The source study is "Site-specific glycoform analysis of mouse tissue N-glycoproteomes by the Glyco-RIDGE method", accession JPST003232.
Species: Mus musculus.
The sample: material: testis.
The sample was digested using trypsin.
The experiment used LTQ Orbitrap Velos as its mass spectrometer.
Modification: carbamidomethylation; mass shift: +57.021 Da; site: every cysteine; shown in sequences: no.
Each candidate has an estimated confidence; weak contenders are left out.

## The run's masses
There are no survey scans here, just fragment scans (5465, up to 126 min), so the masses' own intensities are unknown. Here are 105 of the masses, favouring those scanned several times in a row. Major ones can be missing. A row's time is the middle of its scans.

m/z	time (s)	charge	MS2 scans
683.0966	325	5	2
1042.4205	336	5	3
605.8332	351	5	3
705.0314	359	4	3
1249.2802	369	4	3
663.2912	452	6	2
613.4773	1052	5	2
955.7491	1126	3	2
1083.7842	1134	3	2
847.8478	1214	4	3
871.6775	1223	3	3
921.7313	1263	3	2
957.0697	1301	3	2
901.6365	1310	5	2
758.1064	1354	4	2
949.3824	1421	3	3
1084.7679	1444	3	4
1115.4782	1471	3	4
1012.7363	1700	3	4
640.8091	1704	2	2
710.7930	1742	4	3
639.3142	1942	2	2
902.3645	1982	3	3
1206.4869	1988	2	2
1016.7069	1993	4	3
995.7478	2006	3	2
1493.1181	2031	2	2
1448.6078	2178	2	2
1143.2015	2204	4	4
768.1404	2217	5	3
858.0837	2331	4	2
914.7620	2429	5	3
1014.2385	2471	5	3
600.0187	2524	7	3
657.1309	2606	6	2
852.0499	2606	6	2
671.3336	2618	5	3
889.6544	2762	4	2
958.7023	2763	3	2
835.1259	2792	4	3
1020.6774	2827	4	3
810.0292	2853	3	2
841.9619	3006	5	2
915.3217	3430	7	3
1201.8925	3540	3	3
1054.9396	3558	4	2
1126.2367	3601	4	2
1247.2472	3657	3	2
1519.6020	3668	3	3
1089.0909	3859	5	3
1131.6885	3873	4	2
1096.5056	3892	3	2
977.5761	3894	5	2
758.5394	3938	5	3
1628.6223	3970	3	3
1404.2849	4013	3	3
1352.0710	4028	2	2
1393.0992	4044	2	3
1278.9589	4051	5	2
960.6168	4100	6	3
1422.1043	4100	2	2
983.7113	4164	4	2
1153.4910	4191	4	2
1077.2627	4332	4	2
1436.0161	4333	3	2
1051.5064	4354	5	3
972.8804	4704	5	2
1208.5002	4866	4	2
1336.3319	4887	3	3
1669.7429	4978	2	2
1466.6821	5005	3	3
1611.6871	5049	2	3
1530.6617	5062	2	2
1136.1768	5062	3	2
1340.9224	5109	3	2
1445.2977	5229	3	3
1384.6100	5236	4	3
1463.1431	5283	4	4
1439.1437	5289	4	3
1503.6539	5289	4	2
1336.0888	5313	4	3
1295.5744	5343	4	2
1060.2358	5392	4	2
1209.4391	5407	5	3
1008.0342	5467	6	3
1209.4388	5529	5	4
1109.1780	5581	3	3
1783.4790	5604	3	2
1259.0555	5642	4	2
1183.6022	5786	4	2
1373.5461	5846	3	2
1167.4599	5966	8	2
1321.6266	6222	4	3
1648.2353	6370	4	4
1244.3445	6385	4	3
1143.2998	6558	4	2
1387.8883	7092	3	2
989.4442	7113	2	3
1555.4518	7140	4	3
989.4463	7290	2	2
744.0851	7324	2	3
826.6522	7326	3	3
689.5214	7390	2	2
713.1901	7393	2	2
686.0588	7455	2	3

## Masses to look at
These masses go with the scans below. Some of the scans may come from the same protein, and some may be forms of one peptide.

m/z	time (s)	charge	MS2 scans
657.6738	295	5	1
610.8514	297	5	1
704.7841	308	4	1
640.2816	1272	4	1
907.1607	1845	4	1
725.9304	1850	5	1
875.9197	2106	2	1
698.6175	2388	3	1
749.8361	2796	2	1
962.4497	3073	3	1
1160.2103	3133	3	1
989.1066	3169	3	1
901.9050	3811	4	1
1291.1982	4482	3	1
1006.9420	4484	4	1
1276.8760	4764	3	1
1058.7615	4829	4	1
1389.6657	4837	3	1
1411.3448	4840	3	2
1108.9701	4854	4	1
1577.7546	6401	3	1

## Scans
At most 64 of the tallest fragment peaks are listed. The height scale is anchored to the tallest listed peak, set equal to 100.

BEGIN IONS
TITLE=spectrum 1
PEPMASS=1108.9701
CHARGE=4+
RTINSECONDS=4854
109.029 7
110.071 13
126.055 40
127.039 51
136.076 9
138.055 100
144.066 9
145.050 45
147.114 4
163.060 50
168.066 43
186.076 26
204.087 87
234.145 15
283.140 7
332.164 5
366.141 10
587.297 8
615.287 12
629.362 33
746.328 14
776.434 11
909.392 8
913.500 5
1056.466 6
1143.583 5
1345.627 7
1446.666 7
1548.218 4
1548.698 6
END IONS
Annotation: 110.071 (imm(H)), 136.076 (imm(Y)), 138.055 (HexNAc fragment), 144.066 (HexNAc fragment), 147.114 (y1+), 168.066 (HexNAc-2H2O), 186.076 (HexNAc-H2O), 204.087 (HexNAc), 234.145 (y2+), 283.140 (internal-PNA), 332.164 (b3-H2O+), 366.141 (HexHexNAc), 587.297 (a5+), 615.287 (b5+), 629.362 (y6+), 746.328 (b6+), 776.434 (y7+), 909.392 (b7+), 913.500 (y8+), 1056.466 (b8+), 1143.583 (y10+), 1345.627 (y12+), 1446.666 (Y0++), 1548.218 (Y1++)
Candidates:
1. YSVQHMYFTYN(HexNAc2Hex7)LSDTEHFPNAISK 90%
Protein: Lysosome-associated membrane glycoprotein 1 (Lamp1, P11438)

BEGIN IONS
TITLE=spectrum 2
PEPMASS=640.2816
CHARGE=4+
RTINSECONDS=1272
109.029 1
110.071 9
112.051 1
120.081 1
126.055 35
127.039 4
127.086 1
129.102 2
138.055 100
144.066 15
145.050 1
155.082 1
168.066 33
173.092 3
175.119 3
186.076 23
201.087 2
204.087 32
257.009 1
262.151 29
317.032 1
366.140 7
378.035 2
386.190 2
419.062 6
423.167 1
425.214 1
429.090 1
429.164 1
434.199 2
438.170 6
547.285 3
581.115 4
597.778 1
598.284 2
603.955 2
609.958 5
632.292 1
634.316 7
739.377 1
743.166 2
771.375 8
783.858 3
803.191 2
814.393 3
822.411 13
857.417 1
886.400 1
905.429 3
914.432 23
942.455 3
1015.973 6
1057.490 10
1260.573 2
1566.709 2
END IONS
Annotation: 110.071 (imm(H)), 127.086 (internal-GP-CO), 138.055 (HexNAc fragment), 144.066 (HexNAc fragment), 155.082 (internal-GP), 168.066 (HexNAc-2H2O), 173.092 (a2+), 175.119 (y1+), 186.076 (HexNAc-H2O), 201.087 (b2+), 204.087 (HexNAc), 262.151 (y2+), 366.140 (HexHexNAc), 386.190 (y7++), 434.199 (y4+), 547.285 (y5+), 597.778 (b12++), 609.958 (Y0+++), 632.292 (b13-H2O++), 634.316 (y6+), 771.375 (y7+), 783.858 (b16++), 814.393 (y16++), 886.400 (y8+), 914.432 (Y0++), 942.455 (b10+), 1015.973 (Y1++), 1057.490 (b11+), 1566.709 (b16+)
Candidates:
1. AESGPRTAATDHSLGDSR + O-linked sugar of composition HexNAc2Hex2 (+730.264 Da) (site open) 90%
Protein: Trans-Golgi network integral membrane protein 1 (Tgoln1, Q62313)

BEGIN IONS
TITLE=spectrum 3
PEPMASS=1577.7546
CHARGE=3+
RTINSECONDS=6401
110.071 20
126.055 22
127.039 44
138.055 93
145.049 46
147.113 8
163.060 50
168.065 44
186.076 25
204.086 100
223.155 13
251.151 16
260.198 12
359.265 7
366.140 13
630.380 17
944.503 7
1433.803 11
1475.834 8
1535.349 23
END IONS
Annotation: 110.071 (imm(H)), 138.055 (HexNAc fragment), 147.113 (y1+), 168.065 (HexNAc-2H2O), 186.076 (HexNAc-H2O), 204.086 (HexNAc), 223.155 (a2+), 251.151 (b2+), 260.198 (y2+), 359.265 (y3+), 366.140 (HexHexNAc), 630.380 (y6+), 944.503 (y9+), 1433.803 (Y0++), 1535.349 (Y1++)
Candidates:
1. HLN(HexNAc2Hex9)SSLPRPQPAILLLTAAQDAAEVLK 90%
Protein: Torsin-1A-interacting protein 1 (Tor1aip1, Q921T2)

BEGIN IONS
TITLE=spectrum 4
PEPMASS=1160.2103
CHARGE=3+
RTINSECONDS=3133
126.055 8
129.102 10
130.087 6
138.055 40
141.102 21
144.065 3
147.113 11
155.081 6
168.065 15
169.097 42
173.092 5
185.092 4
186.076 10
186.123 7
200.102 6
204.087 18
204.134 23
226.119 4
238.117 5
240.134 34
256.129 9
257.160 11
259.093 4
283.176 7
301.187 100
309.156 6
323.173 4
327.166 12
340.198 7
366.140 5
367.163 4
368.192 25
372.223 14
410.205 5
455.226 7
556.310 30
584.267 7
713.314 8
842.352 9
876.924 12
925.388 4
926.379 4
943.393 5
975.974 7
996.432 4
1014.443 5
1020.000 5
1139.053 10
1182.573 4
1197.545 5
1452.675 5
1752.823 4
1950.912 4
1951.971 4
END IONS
Annotation: 129.102 (y1-H2O+), 130.087 (y1-NH3+), 141.102 (a2+), 147.113 (y1+), 155.081 (internal-PG), 169.097 (b2+), 173.092 (internal-TA), 185.092 (internal-SP), 186.123 (y2-H2O+), 200.102 (internal-AQ), 204.134 (y2+), 226.119 (internal-PQ), 238.117 (internal-SPA-H2O), 240.134 (b3+), 256.129 (internal-SPA), 259.093 (internal-EE), 283.176 (y3-H2O+), 301.187 (y3+), 309.156 (internal-TPQ-H2O), 327.166 (internal-TPQ), 340.198 (a4+), 368.192 (b4+), 372.223 (y4+), 410.205 (internal-PSAPG), 455.226 (b5+), 556.310 (y6+), 584.267 (b6+), 713.314 (b7+), 842.352 (b8+), 876.924 (y17++), 925.388 (b9-H2O+), 926.379 (b9-NH3+), 943.393 (b9+), 975.974 (y19++), 996.432 (b10-H2O+), 1014.443 (b10+), 1139.053 (y23++), 1182.573 (y24++)
Candidates:
1. PAAQSEEETATSPAASPTPQSAERSPSQEPSAPGK 99%
Protein: Eukaryotic translation initiation factor 3 subunit B (Eif3b, Q8JZQ9)

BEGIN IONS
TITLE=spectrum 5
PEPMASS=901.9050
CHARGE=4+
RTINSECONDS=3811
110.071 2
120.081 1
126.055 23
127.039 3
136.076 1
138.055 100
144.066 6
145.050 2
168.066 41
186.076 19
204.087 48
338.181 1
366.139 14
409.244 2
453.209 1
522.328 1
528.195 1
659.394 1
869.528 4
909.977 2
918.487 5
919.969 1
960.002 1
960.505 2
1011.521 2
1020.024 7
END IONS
Annotation: 110.071 (imm(H)), 136.076 (imm(Y)), 138.055 (HexNAc fragment), 144.066 (HexNAc fragment), 168.066 (HexNAc-2H2O), 186.076 (HexNAc-H2O), 204.087 (HexNAc), 338.181 (b3+), 366.139 (HexHexNAc), 409.244 (y3+), 453.209 (b4+), 522.328 (y4+), 528.195 (Hex2HexNAc), 659.394 (y5+), 869.528 (y7+), 918.487 (Y0++), 1020.024 (Y1++)
Candidates:
1. LSHDGNETLPLHLYVK carrying about 1769 Da of N-glycan of unsettled composition 90%
Protein: Plexin-B2 (Plxnb2, B2RXS4)

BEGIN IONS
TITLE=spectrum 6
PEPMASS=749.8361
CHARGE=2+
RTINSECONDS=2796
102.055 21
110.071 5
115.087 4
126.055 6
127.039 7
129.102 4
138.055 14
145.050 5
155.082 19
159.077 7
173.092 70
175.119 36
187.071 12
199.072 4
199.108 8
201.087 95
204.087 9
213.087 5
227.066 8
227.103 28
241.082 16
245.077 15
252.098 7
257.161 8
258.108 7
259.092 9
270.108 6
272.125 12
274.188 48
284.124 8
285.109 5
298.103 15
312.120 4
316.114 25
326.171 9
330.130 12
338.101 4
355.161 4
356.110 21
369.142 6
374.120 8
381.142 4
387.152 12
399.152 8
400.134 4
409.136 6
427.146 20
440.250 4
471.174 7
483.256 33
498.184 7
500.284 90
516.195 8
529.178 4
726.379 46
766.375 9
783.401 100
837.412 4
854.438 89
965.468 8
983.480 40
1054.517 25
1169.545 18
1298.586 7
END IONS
Annotation: 102.055 (imm(E)), 155.082 (internal-GP), 159.077 (internal-DA-CO), 173.092 (a2+), 175.119 (y1+), 187.071 (internal-DA), 199.108 (internal-PE-CO), 201.087 (b2+), 227.066 (internal-ED-H2O), 227.103 (internal-PE), 241.082 (internal-EE-H2O), 245.077 (internal-ED), 257.161 (y2-NH3+), 258.108 (internal-EAG), 259.092 (internal-EE), 272.125 (internal-AEA), 274.188 (y2+), 284.124 (internal-GPE), 298.103 (internal-EDA-H2O), 312.120 (b3-H2O+), 316.114 (internal-EDA), 326.171 (internal-PEV), 330.130 (b3+), 355.161 (internal-EAGP), 356.110 (internal-EED-H2O), 374.120 (internal-EED), 387.152 (internal-DAEA), 427.146 (b4-H2O+), 483.256 (y4-NH3+), 498.184 (b5-H2O+), 500.284 (y4+), 516.195 (b5+), 726.379 (y6+), 766.375 (y7-NH3+), 783.401 (y7+), 837.412 (y8-NH3+), 854.438 (y8+), 965.468 (y9-H2O+), 983.480 (y9+), 1054.517 (y10+), 1169.545 (y11+), 1298.586 (y12+)
Candidates:
1. AEEDAEAGPEPEVR 99%
Protein: Eukaryotic translation initiation factor 3 subunit B (Eif3b, Q8JZQ9)

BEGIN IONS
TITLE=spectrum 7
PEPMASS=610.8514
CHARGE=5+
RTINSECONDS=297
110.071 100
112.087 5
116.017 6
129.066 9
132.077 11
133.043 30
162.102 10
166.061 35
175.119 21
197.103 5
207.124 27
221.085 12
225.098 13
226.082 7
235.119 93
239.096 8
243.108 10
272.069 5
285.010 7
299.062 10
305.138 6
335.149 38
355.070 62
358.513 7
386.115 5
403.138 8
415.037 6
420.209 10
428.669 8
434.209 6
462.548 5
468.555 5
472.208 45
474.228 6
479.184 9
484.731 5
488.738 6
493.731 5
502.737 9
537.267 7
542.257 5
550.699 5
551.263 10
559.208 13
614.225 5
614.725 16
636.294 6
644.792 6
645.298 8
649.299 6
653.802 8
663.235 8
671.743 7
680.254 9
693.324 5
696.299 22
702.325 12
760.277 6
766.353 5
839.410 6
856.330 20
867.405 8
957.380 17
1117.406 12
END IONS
Annotation: 110.071 (imm(H)), 112.087 (imm(R-NH3)), 133.043 (imm(C(cam))), 175.119 (y1+), 197.103 (internal-HS-CO), 207.124 (a2+), 225.098 (internal-HS), 235.119 (b2+), 243.108 (internal-NQ), 305.138 (y4++), 335.149 (y2+), 403.138 (internal-NQC), 428.669 (y6++), 468.555 (b13+++), 472.208 (y3+), 542.257 (b10-H2O++), 550.699 (y8-NH3++), 551.263 (b10++), 559.208 (y8++), 614.725 (y9-NH3++), 636.294 (b12-H2O++), 645.298 (b12++), 671.743 (y10-NH3++), 680.254 (y10++), 693.324 (b13-H2O++), 696.299 (y5+), 702.325 (b13++), 760.277 (y11++), 766.353 (b14++), 856.330 (y6+), 957.380 (y7+), 1117.406 (y8+)
Candidates:
1. PHSSSRPQSHTSNQCNQCTCSHHCR 99%
Protein: Nuclear transition protein 2 (Tnp2, P11378)

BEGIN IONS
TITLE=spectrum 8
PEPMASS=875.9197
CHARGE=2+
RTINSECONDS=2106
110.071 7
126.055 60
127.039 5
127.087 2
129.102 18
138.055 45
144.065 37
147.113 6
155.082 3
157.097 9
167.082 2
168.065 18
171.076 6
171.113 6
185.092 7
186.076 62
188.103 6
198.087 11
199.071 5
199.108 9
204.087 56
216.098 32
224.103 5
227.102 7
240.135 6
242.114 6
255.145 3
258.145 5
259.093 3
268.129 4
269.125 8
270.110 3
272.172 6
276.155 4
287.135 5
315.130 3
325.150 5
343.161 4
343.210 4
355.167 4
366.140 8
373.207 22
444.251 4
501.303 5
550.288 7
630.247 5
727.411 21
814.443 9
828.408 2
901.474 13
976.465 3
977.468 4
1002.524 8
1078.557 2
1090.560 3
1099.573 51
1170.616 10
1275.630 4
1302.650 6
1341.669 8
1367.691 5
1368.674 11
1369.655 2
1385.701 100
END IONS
Annotation: 138.055 (HexNAc fragment), 144.065 (HexNAc fragment), 157.097 (internal-SP-CO), 167.082 (internal-SP-H2O), 168.065 (HexNAc-2H2O), 171.113 (internal-PT-CO), 185.092 (internal-SP), 186.076 (HexNAc-H2O), 188.103 (a2+), 198.087 (b2-H2O+), 199.071 (b2-NH3+), 199.108 (internal-PT), 204.087 (HexNAc), 216.098 (b2+), 255.145 (y2-NH3+), 269.125 (b3-H2O+), 270.110 (b3-NH3+), 272.172 (y2+), 287.135 (b3+), 343.210 (y3+), 366.140 (HexHexNAc), 550.288 (y11++), 727.411 (y7+), 814.443 (y8+), 901.474 (y9+), 1002.524 (y10+), 1099.573 (y11+), 1170.616 (y12+), 1385.701 (Y0+)
Candidates:
1. NTAPTSSPSVTAPR, carrying O-linked sugar of composition HexNAc1Hex1 (+365.132 Da) at an undetermined site 90%
Protein: Fetuin-B (Fetub, Q9QXC1)

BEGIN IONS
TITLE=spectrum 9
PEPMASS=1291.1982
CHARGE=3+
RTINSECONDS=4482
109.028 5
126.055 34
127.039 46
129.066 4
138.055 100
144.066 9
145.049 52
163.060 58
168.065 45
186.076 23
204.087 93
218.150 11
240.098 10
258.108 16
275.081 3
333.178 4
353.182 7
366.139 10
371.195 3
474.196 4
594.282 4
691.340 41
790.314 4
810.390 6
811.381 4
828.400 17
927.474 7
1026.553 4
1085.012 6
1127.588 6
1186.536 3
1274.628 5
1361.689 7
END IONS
Annotation: 138.055 (HexNAc fragment), 144.066 (HexNAc fragment), 168.065 (HexNAc-2H2O), 186.076 (HexNAc-H2O), 204.087 (HexNAc), 218.150 (y2+), 240.098 (b2-H2O+), 258.108 (b2+), 275.081 (internal-CN), 333.178 (y3+), 353.182 (b3-H2O+), 366.139 (HexHexNAc), 371.195 (b3+), 474.196 (internal-PNFD), 594.282 (y5+), 691.340 (y6+), 790.314 (b6-H2O+), 810.390 (y7-H2O+), 811.381 (y7-NH3+), 828.400 (y7+), 927.474 (y8+), 1026.553 (y9+), 1085.012 (Y0++), 1127.588 (y10+), 1186.536 (Y1++), 1361.689 (y12+)
Candidates:
1. EQICN(HexNAc2Hex8)YSFTVVHPNFDAK 90%
Protein: 1700074P13Rik protein (Prss59, Q9D9G7)

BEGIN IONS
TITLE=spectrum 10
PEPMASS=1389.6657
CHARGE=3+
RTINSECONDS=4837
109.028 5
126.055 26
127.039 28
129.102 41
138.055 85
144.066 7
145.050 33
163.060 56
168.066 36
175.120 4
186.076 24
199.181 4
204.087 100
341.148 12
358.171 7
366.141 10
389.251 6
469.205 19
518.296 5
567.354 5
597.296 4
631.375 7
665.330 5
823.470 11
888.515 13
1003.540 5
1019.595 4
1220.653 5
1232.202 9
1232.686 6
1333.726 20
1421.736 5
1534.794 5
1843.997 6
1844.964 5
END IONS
Annotation: 138.055 (HexNAc fragment), 144.066 (HexNAc fragment), 168.066 (HexNAc-2H2O), 175.120 (y1+), 186.076 (HexNAc-H2O), 199.181 (a2+), 204.087 (HexNAc), 341.148 (internal-PDQ), 366.141 (HexHexNAc), 389.251 (y3+), 469.205 (internal-PDQQ), 518.296 (y4+), 567.354 (b5+), 631.375 (y5+), 665.330 (internal-PDQQPV), 823.470 (b7+), 888.515 (y8+), 1003.540 (y9+), 1019.595 (b9+), 1232.202 (Y0++), 1333.726 (Y1++)
Candidates:
1. LLKPDQQPVILTN(HexNAc2Hex8)DSAVLEITR via the M+1 peak 90%
Protein: Sperm acrosome membrane-associated protein 1 (Spaca1, Q9DA48)

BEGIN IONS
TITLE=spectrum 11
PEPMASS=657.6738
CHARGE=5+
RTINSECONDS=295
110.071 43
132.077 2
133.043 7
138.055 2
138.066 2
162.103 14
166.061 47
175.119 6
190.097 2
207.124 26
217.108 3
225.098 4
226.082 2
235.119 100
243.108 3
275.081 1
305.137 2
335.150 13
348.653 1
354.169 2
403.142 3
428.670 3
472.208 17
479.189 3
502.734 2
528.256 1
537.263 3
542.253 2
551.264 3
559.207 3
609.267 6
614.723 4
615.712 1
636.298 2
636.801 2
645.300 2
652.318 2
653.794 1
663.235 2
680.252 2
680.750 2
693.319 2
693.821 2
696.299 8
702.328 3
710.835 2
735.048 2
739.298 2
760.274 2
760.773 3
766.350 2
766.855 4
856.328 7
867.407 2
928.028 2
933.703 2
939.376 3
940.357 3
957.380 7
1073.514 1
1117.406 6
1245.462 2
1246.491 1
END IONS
Relative to scan 7, the neutral mass is about 234.11 Da heavier. The peaks in common include scan 7's y5+, y6+, y6++, y7+, y8+, y8++, y10++ and y11++.
Annotation: 110.071 (imm(H)), 133.043 (imm(C(cam))), 175.119 (y1+), 207.124 (a2+), 217.108 (b2-H2O+), 225.098 (internal-HS), 235.119 (b2+), 243.108 (internal-NQ), 275.081 (internal-CN), 305.137 (y4++), 335.150 (y2+), 348.653 (y5++), 403.142 (internal-NQC), 428.670 (y6++), 472.208 (y3+), 479.189 (y7++), 559.207 (y8++), 609.267 (y4+), 614.723 (y9-NH3++), 652.318 (internal-PHSSSR), 680.252 (y10++), 680.750 (y10++ M+1), 696.299 (y5+), 760.274 (y11++), 760.773 (y11++ M+1), 856.328 (y6+), 939.376 (y23+++), 940.357 (y7-NH3+), 957.380 (y7+), 1117.406 (y8+), 1245.462 (y9+)
Candidates:
1. PHPHSSSRPQSHTSNQCNQCTCSHHCR 99%
Protein: Nuclear transition protein 2 (Tnp2, P11378)

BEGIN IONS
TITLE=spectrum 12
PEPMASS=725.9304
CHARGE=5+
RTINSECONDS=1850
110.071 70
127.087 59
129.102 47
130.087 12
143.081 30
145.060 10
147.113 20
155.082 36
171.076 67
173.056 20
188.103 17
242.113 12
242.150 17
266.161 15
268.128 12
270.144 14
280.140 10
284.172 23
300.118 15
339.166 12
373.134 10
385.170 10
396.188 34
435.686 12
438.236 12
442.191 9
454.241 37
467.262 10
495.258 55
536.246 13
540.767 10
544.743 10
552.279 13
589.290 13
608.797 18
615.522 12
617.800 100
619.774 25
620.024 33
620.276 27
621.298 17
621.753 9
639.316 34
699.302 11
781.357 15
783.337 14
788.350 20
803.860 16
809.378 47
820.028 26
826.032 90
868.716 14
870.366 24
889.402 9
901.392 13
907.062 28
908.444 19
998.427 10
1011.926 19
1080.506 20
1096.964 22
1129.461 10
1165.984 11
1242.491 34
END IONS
Annotation: 110.071 (imm(H)), 127.087 (a2+), 129.102 (y1-H2O+), 130.087 (y1-NH3+), 143.081 (internal-P(ox)G-CO), 145.060 (internal-GS), 147.113 (y1+), 155.082 (b2+), 171.076 (internal-P(ox)G), 173.056 (internal-DG), 242.113 (internal-QP(ox)), 266.161 (y2-H2O+), 268.128 (b3+), 270.144 (internal-P(ox)GV), 284.172 (y2+), 300.118 (internal-P(ox)GE), 339.166 (internal-PP(ox)GA), 373.134 (internal-P(ox)GSD), 396.188 (b5+), 438.236 (internal-PP(ox)GAV), 454.241 (y4+), 467.262 (a6+), 495.258 (b6+), 536.246 (y16+++), 540.767 (y10++), 552.279 (b7+), 589.290 (y11++), 608.797 (y12-H2O++), 617.800 (y12++), 621.298 (b8-H2O+), 639.316 (b8+), 788.350 (y24+++), 803.860 (y16++), 809.378 (b10+), 826.032 (y25+++), 868.716 (y27+++), 889.402 (y18++), 908.444 (b11+)
Candidates:
1. GPP(ox)GAVGSP(ox)GVNGAP(ox)GEAGRDGNP(ox)GSDGPP(ox)GRDGQP(ox)GHK 70%
Protein: Collagen alpha-2(I) chain (Col1a2, Q01149), if the peptide is right

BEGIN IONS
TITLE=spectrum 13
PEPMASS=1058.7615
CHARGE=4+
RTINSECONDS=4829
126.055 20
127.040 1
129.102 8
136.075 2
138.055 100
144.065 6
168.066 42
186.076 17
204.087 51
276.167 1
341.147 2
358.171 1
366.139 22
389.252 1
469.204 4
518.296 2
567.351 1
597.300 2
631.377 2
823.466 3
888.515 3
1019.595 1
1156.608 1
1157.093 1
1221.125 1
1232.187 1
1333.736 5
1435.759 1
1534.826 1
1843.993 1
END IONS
Annotation: 138.055 (HexNAc fragment), 144.065 (HexNAc fragment), 168.066 (HexNAc-2H2O), 186.076 (HexNAc-H2O), 204.087 (HexNAc), 276.167 (y2+), 341.147 (internal-PDQ), 366.139 (HexHexNAc), 389.252 (y3+), 469.204 (internal-PDQQ), 518.296 (y4+), 567.351 (b5+), 631.377 (y5+), 823.466 (b7+), 888.515 (y8+), 1019.595 (b9+), 1232.187 (Y0++), 1333.736 (Y1++)
Candidates:
1. LLKPDQQPVILTNDSAVLEITR carrying about 1769 Da of N-glycan of unsettled composition 90%
Protein: Sperm acrosome membrane-associated protein 1 (Spaca1, Q9DA48)

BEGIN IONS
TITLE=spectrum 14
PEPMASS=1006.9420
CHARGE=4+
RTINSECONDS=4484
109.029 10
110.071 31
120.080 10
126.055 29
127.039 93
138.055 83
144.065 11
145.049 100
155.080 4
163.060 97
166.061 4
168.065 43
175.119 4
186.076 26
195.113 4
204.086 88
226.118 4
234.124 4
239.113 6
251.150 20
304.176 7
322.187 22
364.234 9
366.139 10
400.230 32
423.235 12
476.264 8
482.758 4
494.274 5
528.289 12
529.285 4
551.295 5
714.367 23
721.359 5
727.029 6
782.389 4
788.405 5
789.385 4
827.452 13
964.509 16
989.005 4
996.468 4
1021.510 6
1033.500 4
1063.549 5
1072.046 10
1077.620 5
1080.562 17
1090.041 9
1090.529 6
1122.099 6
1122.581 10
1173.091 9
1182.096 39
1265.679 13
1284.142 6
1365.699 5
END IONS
Annotation: 110.071 (imm(H)), 138.055 (HexNAc fragment), 144.065 (HexNAc fragment), 168.065 (HexNAc-2H2O), 175.119 (y1+), 186.076 (HexNAc-H2O), 204.086 (HexNAc), 226.118 (internal-QP), 239.113 (internal-HT), 251.150 (internal-LH), 304.176 (b3-H2O+), 322.187 (b3+), 364.234 (internal-LHL), 366.139 (HexHexNAc), 400.230 (y4+), 423.235 (b4+), 476.264 (b5-H2O+), 482.758 (y8++), 494.274 (b5+), 528.289 (y5+), 551.295 (b6+), 714.367 (y6+), 788.405 (Y1+++), 827.452 (y7+), 964.509 (y8+), 1080.562 (Y0++), 1182.096 (Y1++), 1265.679 (y11+)
Candidates:
1. ALHTAGMN(HexNAc2Hex9)VSTLHLWQPAGR 90%
Protein: Tectonic-2 (Tctn2, Q2MV57)

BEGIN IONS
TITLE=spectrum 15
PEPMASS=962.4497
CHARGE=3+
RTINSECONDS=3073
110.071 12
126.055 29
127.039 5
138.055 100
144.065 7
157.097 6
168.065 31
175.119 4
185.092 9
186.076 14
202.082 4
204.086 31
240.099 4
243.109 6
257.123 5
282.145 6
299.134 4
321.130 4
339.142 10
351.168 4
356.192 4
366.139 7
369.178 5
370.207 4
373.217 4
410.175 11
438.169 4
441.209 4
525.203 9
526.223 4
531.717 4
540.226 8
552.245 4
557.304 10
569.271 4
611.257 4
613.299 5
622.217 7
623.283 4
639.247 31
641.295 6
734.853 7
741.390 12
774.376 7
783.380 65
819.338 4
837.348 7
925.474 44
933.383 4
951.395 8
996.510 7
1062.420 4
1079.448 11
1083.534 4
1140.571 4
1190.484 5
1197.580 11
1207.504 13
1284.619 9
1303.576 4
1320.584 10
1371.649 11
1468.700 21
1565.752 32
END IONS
Annotation: 110.071 (imm(H)), 157.097 (internal-PS-CO), 175.119 (y1+), 185.092 (internal-PS), 202.082 (b2+), 243.109 (internal-NQ), 257.123 (internal-QQ), 282.145 (internal-PPS), 321.130 (b3-H2O+), 339.142 (b3+), 356.192 (y3-NH3+), 369.178 (internal-PPSS), 370.207 (internal-QQL), 373.217 (y3+), 410.175 (b4+), 441.209 (internal-PTNQ), 525.203 (b5+), 531.717 (b10-NH3++), 540.226 (b10++), 557.304 (y5+), 622.217 (b6-NH3+), 639.247 (b6+), 734.853 (y16++), 741.390 (y7+), 774.376 (y17-H2O++), 783.380 (y17++), 819.338 (b8-H2O+), 837.348 (b8+), 925.474 (y9+), 933.383 (b9-H2O+), 951.395 (b9+), 996.510 (y10+), 1062.420 (b10-NH3+), 1079.448 (b10+), 1083.534 (y11+), 1140.571 (y12+), 1190.484 (b11-NH3+), 1197.580 (y13+), 1207.504 (b11+), 1284.619 (y14+), 1303.576 (b12-NH3+), 1320.584 (b12+), 1371.649 (y15+), 1468.700 (y16+), 1565.752 (y17+)
Candidates:
1. SNHADNPTNQQLPPSSGGSAPSPSPSPTR 99%
Protein: Alpha-N-acetylgalactosaminide alpha-2,6-sialyltransferase 2 (St6galnac2, C0J8I2)

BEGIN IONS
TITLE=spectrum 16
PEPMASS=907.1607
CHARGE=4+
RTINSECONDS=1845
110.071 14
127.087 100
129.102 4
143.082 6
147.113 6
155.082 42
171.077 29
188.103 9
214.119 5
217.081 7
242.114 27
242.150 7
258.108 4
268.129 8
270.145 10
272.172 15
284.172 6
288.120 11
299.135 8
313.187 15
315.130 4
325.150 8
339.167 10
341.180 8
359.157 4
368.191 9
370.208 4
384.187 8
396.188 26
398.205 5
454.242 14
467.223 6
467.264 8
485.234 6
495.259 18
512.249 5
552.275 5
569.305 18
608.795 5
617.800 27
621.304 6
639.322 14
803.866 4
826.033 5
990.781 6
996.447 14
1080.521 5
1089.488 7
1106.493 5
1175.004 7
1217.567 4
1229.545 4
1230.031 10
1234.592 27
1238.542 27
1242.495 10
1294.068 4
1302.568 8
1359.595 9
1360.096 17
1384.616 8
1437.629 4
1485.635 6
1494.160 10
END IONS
Annotation: 110.071 (imm(H)), 127.087 (a2+), 129.102 (y1-H2O+), 143.082 (internal-P(ox)G-CO), 147.113 (y1+), 155.082 (b2+), 171.077 (internal-P(ox)G), 214.119 (internal-VN), 242.114 (internal-QP(ox)), 258.108 (internal-GSP(ox)), 268.129 (b3+), 270.145 (internal-P(ox)GV), 284.172 (y2+), 299.135 (internal-GQP(ox)), 315.130 (internal-GSP(ox)G), 325.150 (b4+), 339.167 (internal-PP(ox)GA), 341.180 (internal-P(ox)GAV), 368.191 (a5+), 384.187 (internal-P(ox)GVN), 396.188 (b5+), 398.205 (internal-P(ox)GAVG), 454.242 (y4+), 467.264 (a6+), 485.234 (internal-P(ox)GAVGS), 495.259 (b6+), 512.249 (internal-P(ox)GVNGA), 552.275 (b7+), 608.795 (y12-H2O++), 617.800 (y12++), 621.304 (b8-H2O+), 803.866 (y16++), 826.033 (y25+++), 996.447 (b33+++), 1080.521 (y10+), 1217.567 (y12-NH3+), 1229.545 (y25-H2O++), 1230.031 (y25-NH3++), 1234.592 (y12+), 1238.542 (y25++), 1294.068 (y27-NH3++), 1302.568 (y27++), 1359.595 (y28++), 1360.096 (y28++ M+1), 1437.629 (y30++), 1485.635 (b33-NH3++), 1494.160 (b33++)
Candidates:
1. GPP(ox)GAVGSP(ox)GVNGAP(ox)GEAGRDGNP(ox)GSDGPP(ox)GRDGQP(ox)GHK 35%
Protein: Collagen alpha-2(I) chain (Col1a2, Q01149), if the peptide is right

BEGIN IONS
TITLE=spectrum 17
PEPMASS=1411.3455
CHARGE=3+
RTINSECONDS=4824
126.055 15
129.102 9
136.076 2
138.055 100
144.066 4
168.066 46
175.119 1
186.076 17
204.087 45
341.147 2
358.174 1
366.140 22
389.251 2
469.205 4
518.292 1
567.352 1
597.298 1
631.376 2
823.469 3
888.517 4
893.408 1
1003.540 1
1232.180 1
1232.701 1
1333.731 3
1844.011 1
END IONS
Annotation: 138.055 (HexNAc fragment), 144.066 (HexNAc fragment), 168.066 (HexNAc-2H2O), 175.119 (y1+), 186.076 (HexNAc-H2O), 204.087 (HexNAc), 341.147 (internal-PDQ), 366.140 (HexHexNAc), 389.251 (y3+), 469.205 (internal-PDQQ), 518.292 (y4+), 567.352 (b5+), 631.376 (y5+), 823.469 (b7+), 888.517 (y8+), 1003.540 (y9+), 1232.180 (Y0++), 1333.731 (Y1++)
Candidates:
1. LLKPDQQPVILTNDSAVLEITR, glycosylated (about 1769 Da of glycan, composition uncertain) 90%
Protein: Sperm acrosome membrane-associated protein 1 (Spaca1, Q9DA48)

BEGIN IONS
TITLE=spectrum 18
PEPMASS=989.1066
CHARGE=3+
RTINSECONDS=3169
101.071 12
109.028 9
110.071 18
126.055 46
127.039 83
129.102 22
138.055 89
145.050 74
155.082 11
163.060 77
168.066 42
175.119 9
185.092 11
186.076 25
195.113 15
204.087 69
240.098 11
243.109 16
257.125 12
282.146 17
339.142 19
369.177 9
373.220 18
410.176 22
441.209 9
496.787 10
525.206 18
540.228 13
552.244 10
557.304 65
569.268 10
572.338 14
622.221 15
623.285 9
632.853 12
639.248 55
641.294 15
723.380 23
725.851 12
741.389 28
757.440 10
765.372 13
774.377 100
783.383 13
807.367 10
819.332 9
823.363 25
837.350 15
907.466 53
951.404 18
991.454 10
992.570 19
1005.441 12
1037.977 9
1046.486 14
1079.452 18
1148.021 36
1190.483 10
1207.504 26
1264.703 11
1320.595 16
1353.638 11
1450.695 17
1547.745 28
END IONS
Compared with scan 15, the neutral mass is about 79.97 Da heavier. The peaks in common include that scan's b10+, b10++, b11+, b12+, y1+, y3+, y5+ and y7+. Moved by the same mass, divided by the ion's charge: scan 15's y9+ to 1005.441, y17++ to 823.363.
Annotation: 101.071 (imm(Q)), 110.071 (imm(H)), 175.119 (y1+), 185.092 (internal-PS), 195.113 (internal-PP), 243.109 (internal-NQ), 257.125 (internal-QQ), 282.146 (internal-PPS), 339.142 (b3+), 369.177 (internal-PPSS), 373.220 (y3+), 410.176 (b4+), 441.209 (internal-PTNQ), 525.206 (b5+), 540.228 (b10++), 557.304 (y5+), 569.268 (internal-PTNQQ), 622.221 (b6-NH3+), 639.248 (b6+), 723.380 (y7-H2O+), 725.851 (y16-H3PO4++), 741.389 (y7+), 774.377 (y17-H3PO4++), 819.332 (b8-H2O+), 823.363 (y17++), 837.350 (b8+), 907.466 (y9-H3PO4+), 1005.441 (y9+), 1079.452 (b10+), 1190.483 (b11-NH3+), 1207.504 (b11+), 1320.595 (b12+), 1353.638 (y15-H3PO4+), 1450.695 (y16-H3PO4+), 1547.745 (y17-H3PO4+)
Candidates:
1. SNHADNPTNQQLPPSSGGSAPS(ph)PSPSPTR 80%
2. SNHADNPTNQQLPPSSGGSAPSPS(ph)PSPTR 10%
Protein: Alpha-N-acetylgalactosaminide alpha-2,6-sialyltransferase 2 (St6galnac2, C0J8I2)

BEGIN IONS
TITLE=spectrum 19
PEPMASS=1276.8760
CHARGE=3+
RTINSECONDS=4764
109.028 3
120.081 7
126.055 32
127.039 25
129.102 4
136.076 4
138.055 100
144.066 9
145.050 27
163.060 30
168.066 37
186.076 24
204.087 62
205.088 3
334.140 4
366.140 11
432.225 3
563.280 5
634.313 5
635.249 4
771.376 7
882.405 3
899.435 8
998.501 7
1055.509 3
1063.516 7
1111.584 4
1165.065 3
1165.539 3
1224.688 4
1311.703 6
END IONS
Annotation: 120.081 (imm(F)), 129.102 (y1-H2O+), 136.076 (imm(Y)), 138.055 (HexNAc fragment), 144.066 (HexNAc fragment), 168.066 (HexNAc-2H2O), 186.076 (HexNAc-H2O), 204.087 (HexNAc), 205.088 (HexNAc M+1), 334.140 (b3+), 366.140 (HexHexNAc), 563.280 (y6+), 634.313 (y7+), 635.249 (b6-NH3+), 771.376 (y8+), 882.405 (y9-NH3+), 899.435 (y9+), 998.501 (y10+), 1063.516 (Y0++), 1111.584 (y11+), 1165.065 (Y1++), 1311.703 (y13+)
Candidates:
1. FGEFGN(HexNAc2Hex8)YSLLVQHASSGANK 90%
Protein: Heparan-alpha-glucosaminide N-acetyltransferase (Hgsnat, Q3UDW8)

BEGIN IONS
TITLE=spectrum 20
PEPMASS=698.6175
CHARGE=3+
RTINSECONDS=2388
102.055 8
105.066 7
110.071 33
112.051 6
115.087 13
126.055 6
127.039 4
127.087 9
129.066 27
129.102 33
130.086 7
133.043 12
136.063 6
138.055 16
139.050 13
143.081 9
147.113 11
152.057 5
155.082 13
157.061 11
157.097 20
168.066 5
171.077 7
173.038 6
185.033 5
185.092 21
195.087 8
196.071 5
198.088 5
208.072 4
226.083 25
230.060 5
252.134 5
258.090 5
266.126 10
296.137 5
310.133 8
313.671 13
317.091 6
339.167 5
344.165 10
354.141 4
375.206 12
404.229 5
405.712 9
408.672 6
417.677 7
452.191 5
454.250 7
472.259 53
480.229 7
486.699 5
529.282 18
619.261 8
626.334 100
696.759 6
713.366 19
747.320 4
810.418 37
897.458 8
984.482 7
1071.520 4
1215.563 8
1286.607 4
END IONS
Annotation: 110.071 (imm(H)), 127.087 (internal-PG-CO), 129.066 (internal-AG), 129.102 (y1-H2O+), 130.086 (y1-NH3+), 133.043 (imm(C(cam))), 147.113 (y1+), 155.082 (internal-PG), 157.097 (internal-SP-CO), 185.092 (internal-SP), 195.087 (internal-GH), 230.060 (b2-H3PO4+), 252.134 (internal-PGP), 266.126 (internal-AGH), 313.671 (y6++), 317.091 (b3-H3PO4+), 339.167 (internal-PSPG), 375.206 (y3+), 405.712 (y8++), 454.250 (y4-H2O+), 472.259 (y4+), 480.229 (internal-PGPPM), 529.282 (y5+), 626.334 (y6+), 713.366 (y7+), 810.418 (y8+), 897.458 (y9+), 984.482 (y10+), 1071.520 (y11+), 1215.563 (y13+), 1286.607 (y14+)
Candidates:
1. S(ph)CSQAGHAGSSSSPSPGPPMK 85%
2. SCS(ph)QAGHAGSSSSPSPGPPMK 15%
Protein: Nuclear transition protein 2 (Tnp2, P11378)

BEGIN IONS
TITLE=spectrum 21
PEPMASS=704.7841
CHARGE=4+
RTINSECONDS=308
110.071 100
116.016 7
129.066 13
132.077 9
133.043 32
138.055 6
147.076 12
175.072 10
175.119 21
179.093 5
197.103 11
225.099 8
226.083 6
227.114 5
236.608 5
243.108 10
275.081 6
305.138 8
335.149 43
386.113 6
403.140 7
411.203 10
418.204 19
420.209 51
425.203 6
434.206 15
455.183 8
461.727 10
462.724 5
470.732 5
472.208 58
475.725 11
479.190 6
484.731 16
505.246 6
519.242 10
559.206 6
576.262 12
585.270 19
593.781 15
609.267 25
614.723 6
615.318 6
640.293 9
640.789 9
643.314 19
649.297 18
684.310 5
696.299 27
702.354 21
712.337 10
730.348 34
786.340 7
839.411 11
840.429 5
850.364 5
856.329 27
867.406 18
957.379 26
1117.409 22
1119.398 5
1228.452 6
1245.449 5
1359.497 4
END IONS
Against scan 7, this peptide measures about 234.11 Da lighter. The peaks in common include that scan's y2+, y3+, y4++, y5+, y6+, y7+, y8+ and y8++. Shifted by that mass, divided by the ion's charge: scan 7's b10++ to 434.206 (b8++ here), b13++ to 585.270 (b11++ here), b14++ to 649.297 (b12++ here).
Annotation: 110.071 (imm(H)), 133.043 (imm(C(cam))), 147.076 (a2+), 175.072 (b2+), 175.119 (y1+), 197.103 (internal-SH-CO), 225.099 (internal-SH), 236.608 (y3++), 243.108 (internal-NQ), 275.081 (internal-CN), 305.138 (y4++), 335.149 (y2+), 403.140 (internal-NQC), 418.204 (b4+), 425.203 (b8-H2O++), 434.206 (b8++), 455.183 (y3-NH3+), 472.208 (y3+), 475.725 (b9-H2O++), 479.190 (y7++), 484.731 (b9++), 519.242 (b10-H2O++), 559.206 (y8++), 576.262 (b11-H2O++), 585.270 (b11++), 609.267 (y4+), 614.723 (y9-NH3++), 615.318 (a6+), 640.293 (b12-H2O++), 640.789 (b12-NH3++), 643.314 (b6+), 649.297 (b12++), 696.299 (y5+), 702.354 (a7+), 712.337 (b7-H2O+), 730.348 (b7+), 786.340 (b14++), 839.411 (a8+), 850.364 (b15++), 856.329 (y6+), 867.406 (b8+), 957.379 (y7+), 1117.409 (y8+), 1359.497 (y10+)
Candidates:
1. SSSRPQSHTSNQCNQCTCSHHCR 99%
Protein: Nuclear transition protein 2 (Tnp2, P11378)

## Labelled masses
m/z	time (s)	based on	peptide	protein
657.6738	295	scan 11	PHPHSSSRPQSHTSNQCNQCTCSHHCR	Tnp2
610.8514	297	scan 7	PHSSSRPQSHTSNQCNQCTCSHHCR	Tnp2
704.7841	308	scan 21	SSSRPQSHTSNQCNQCTCSHHCR	Tnp2
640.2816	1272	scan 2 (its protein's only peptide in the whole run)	AESGPRTAATDHSLGDSR with O-linked sugar of composition HexNAc2Hex2 (+730.264 Da); the site is not settled	Tgoln1 (rests on one peptide)
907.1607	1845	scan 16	GPP(ox)GAVGSP(ox)GVNGAP(ox)GEAGRDGNP(ox)GSDGPP(ox)GRDGQP(ox)GHK (only a guess)	Col1a2, if the peptide is right
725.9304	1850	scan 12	GPP(ox)GAVGSP(ox)GVNGAP(ox)GEAGRDGNP(ox)GSDGPP(ox)GRDGQP(ox)GHK (uncertain)	Col1a2, if the peptide is right
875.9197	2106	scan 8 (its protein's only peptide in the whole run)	NTAPTSSPSVTAPR + O-linked sugar of composition HexNAc1Hex1 (+365.132 Da) (site open)	Fetub (rests on one peptide)
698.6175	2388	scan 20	S(ph)CSQAGHAGSSSSPSPGPPMK (site uncertain)	Tnp2
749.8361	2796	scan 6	AEEDAEAGPEPEVR	Eif3b
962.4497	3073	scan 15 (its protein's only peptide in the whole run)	SNHADNPTNQQLPPSSGGSAPSPSPSPTR	St6galnac2 (rests on one peptide)
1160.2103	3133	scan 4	PAAQSEEETATSPAASPTPQSAERSPSQEPSAPGK	Eif3b
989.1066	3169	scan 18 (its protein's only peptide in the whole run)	SNHADNPTNQQLPPSSGGSAPS(ph)PSPSPTR (site uncertain)	St6galnac2 (rests on one peptide)
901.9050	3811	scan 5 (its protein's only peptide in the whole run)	LSHDGNETLPLHLYVK carrying about 1769 Da of N-glycan of unsettled composition	Plxnb2 (rests on one peptide)
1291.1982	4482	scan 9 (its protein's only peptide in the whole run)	EQICN(HexNAc2Hex8)YSFTVVHPNFDAK	Prss59 (rests on one peptide)
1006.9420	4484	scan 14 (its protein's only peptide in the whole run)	ALHTAGMN(HexNAc2Hex9)VSTLHLWQPAGR	Tctn2 (rests on one peptide)
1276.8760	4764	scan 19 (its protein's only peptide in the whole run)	FGEFGN(HexNAc2Hex8)YSLLVQHASSGANK	Hgsnat (rests on one peptide)
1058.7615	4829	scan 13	LLKPDQQPVILTNDSAVLEITR with an N-glycan of about 1769 Da, composition not settled	Spaca1
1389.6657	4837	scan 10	LLKPDQQPVILTN(HexNAc2Hex8)DSAVLEITR via the M+1 peak	Spaca1
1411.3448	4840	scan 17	LLKPDQQPVILTNDSAVLEITR with an N-glycan of about 1769 Da, composition not settled	Spaca1
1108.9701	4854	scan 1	YSVQHMYFTYN(HexNAc2Hex7)LSDTEHFPNAISK	Lamp1
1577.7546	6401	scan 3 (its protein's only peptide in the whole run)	HLN(HexNAc2Hex9)SSLPRPQPAILLLTAAQDAAEVLK	Tor1aip1 (rests on one peptide)

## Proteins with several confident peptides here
- Scans 4 and 6: 2 peptides of Eukaryotic translation initiation factor 3 subunit B (Eif3b, Q8JZQ9). These scans cover residues 48-61 and 64-98 of its 803 residues.
- Scans 7, 11, 20 and 21: 4 peptides of Nuclear transition protein 2 (Tnp2, P11378). These scans cover residues 13-60 of its 117 residues.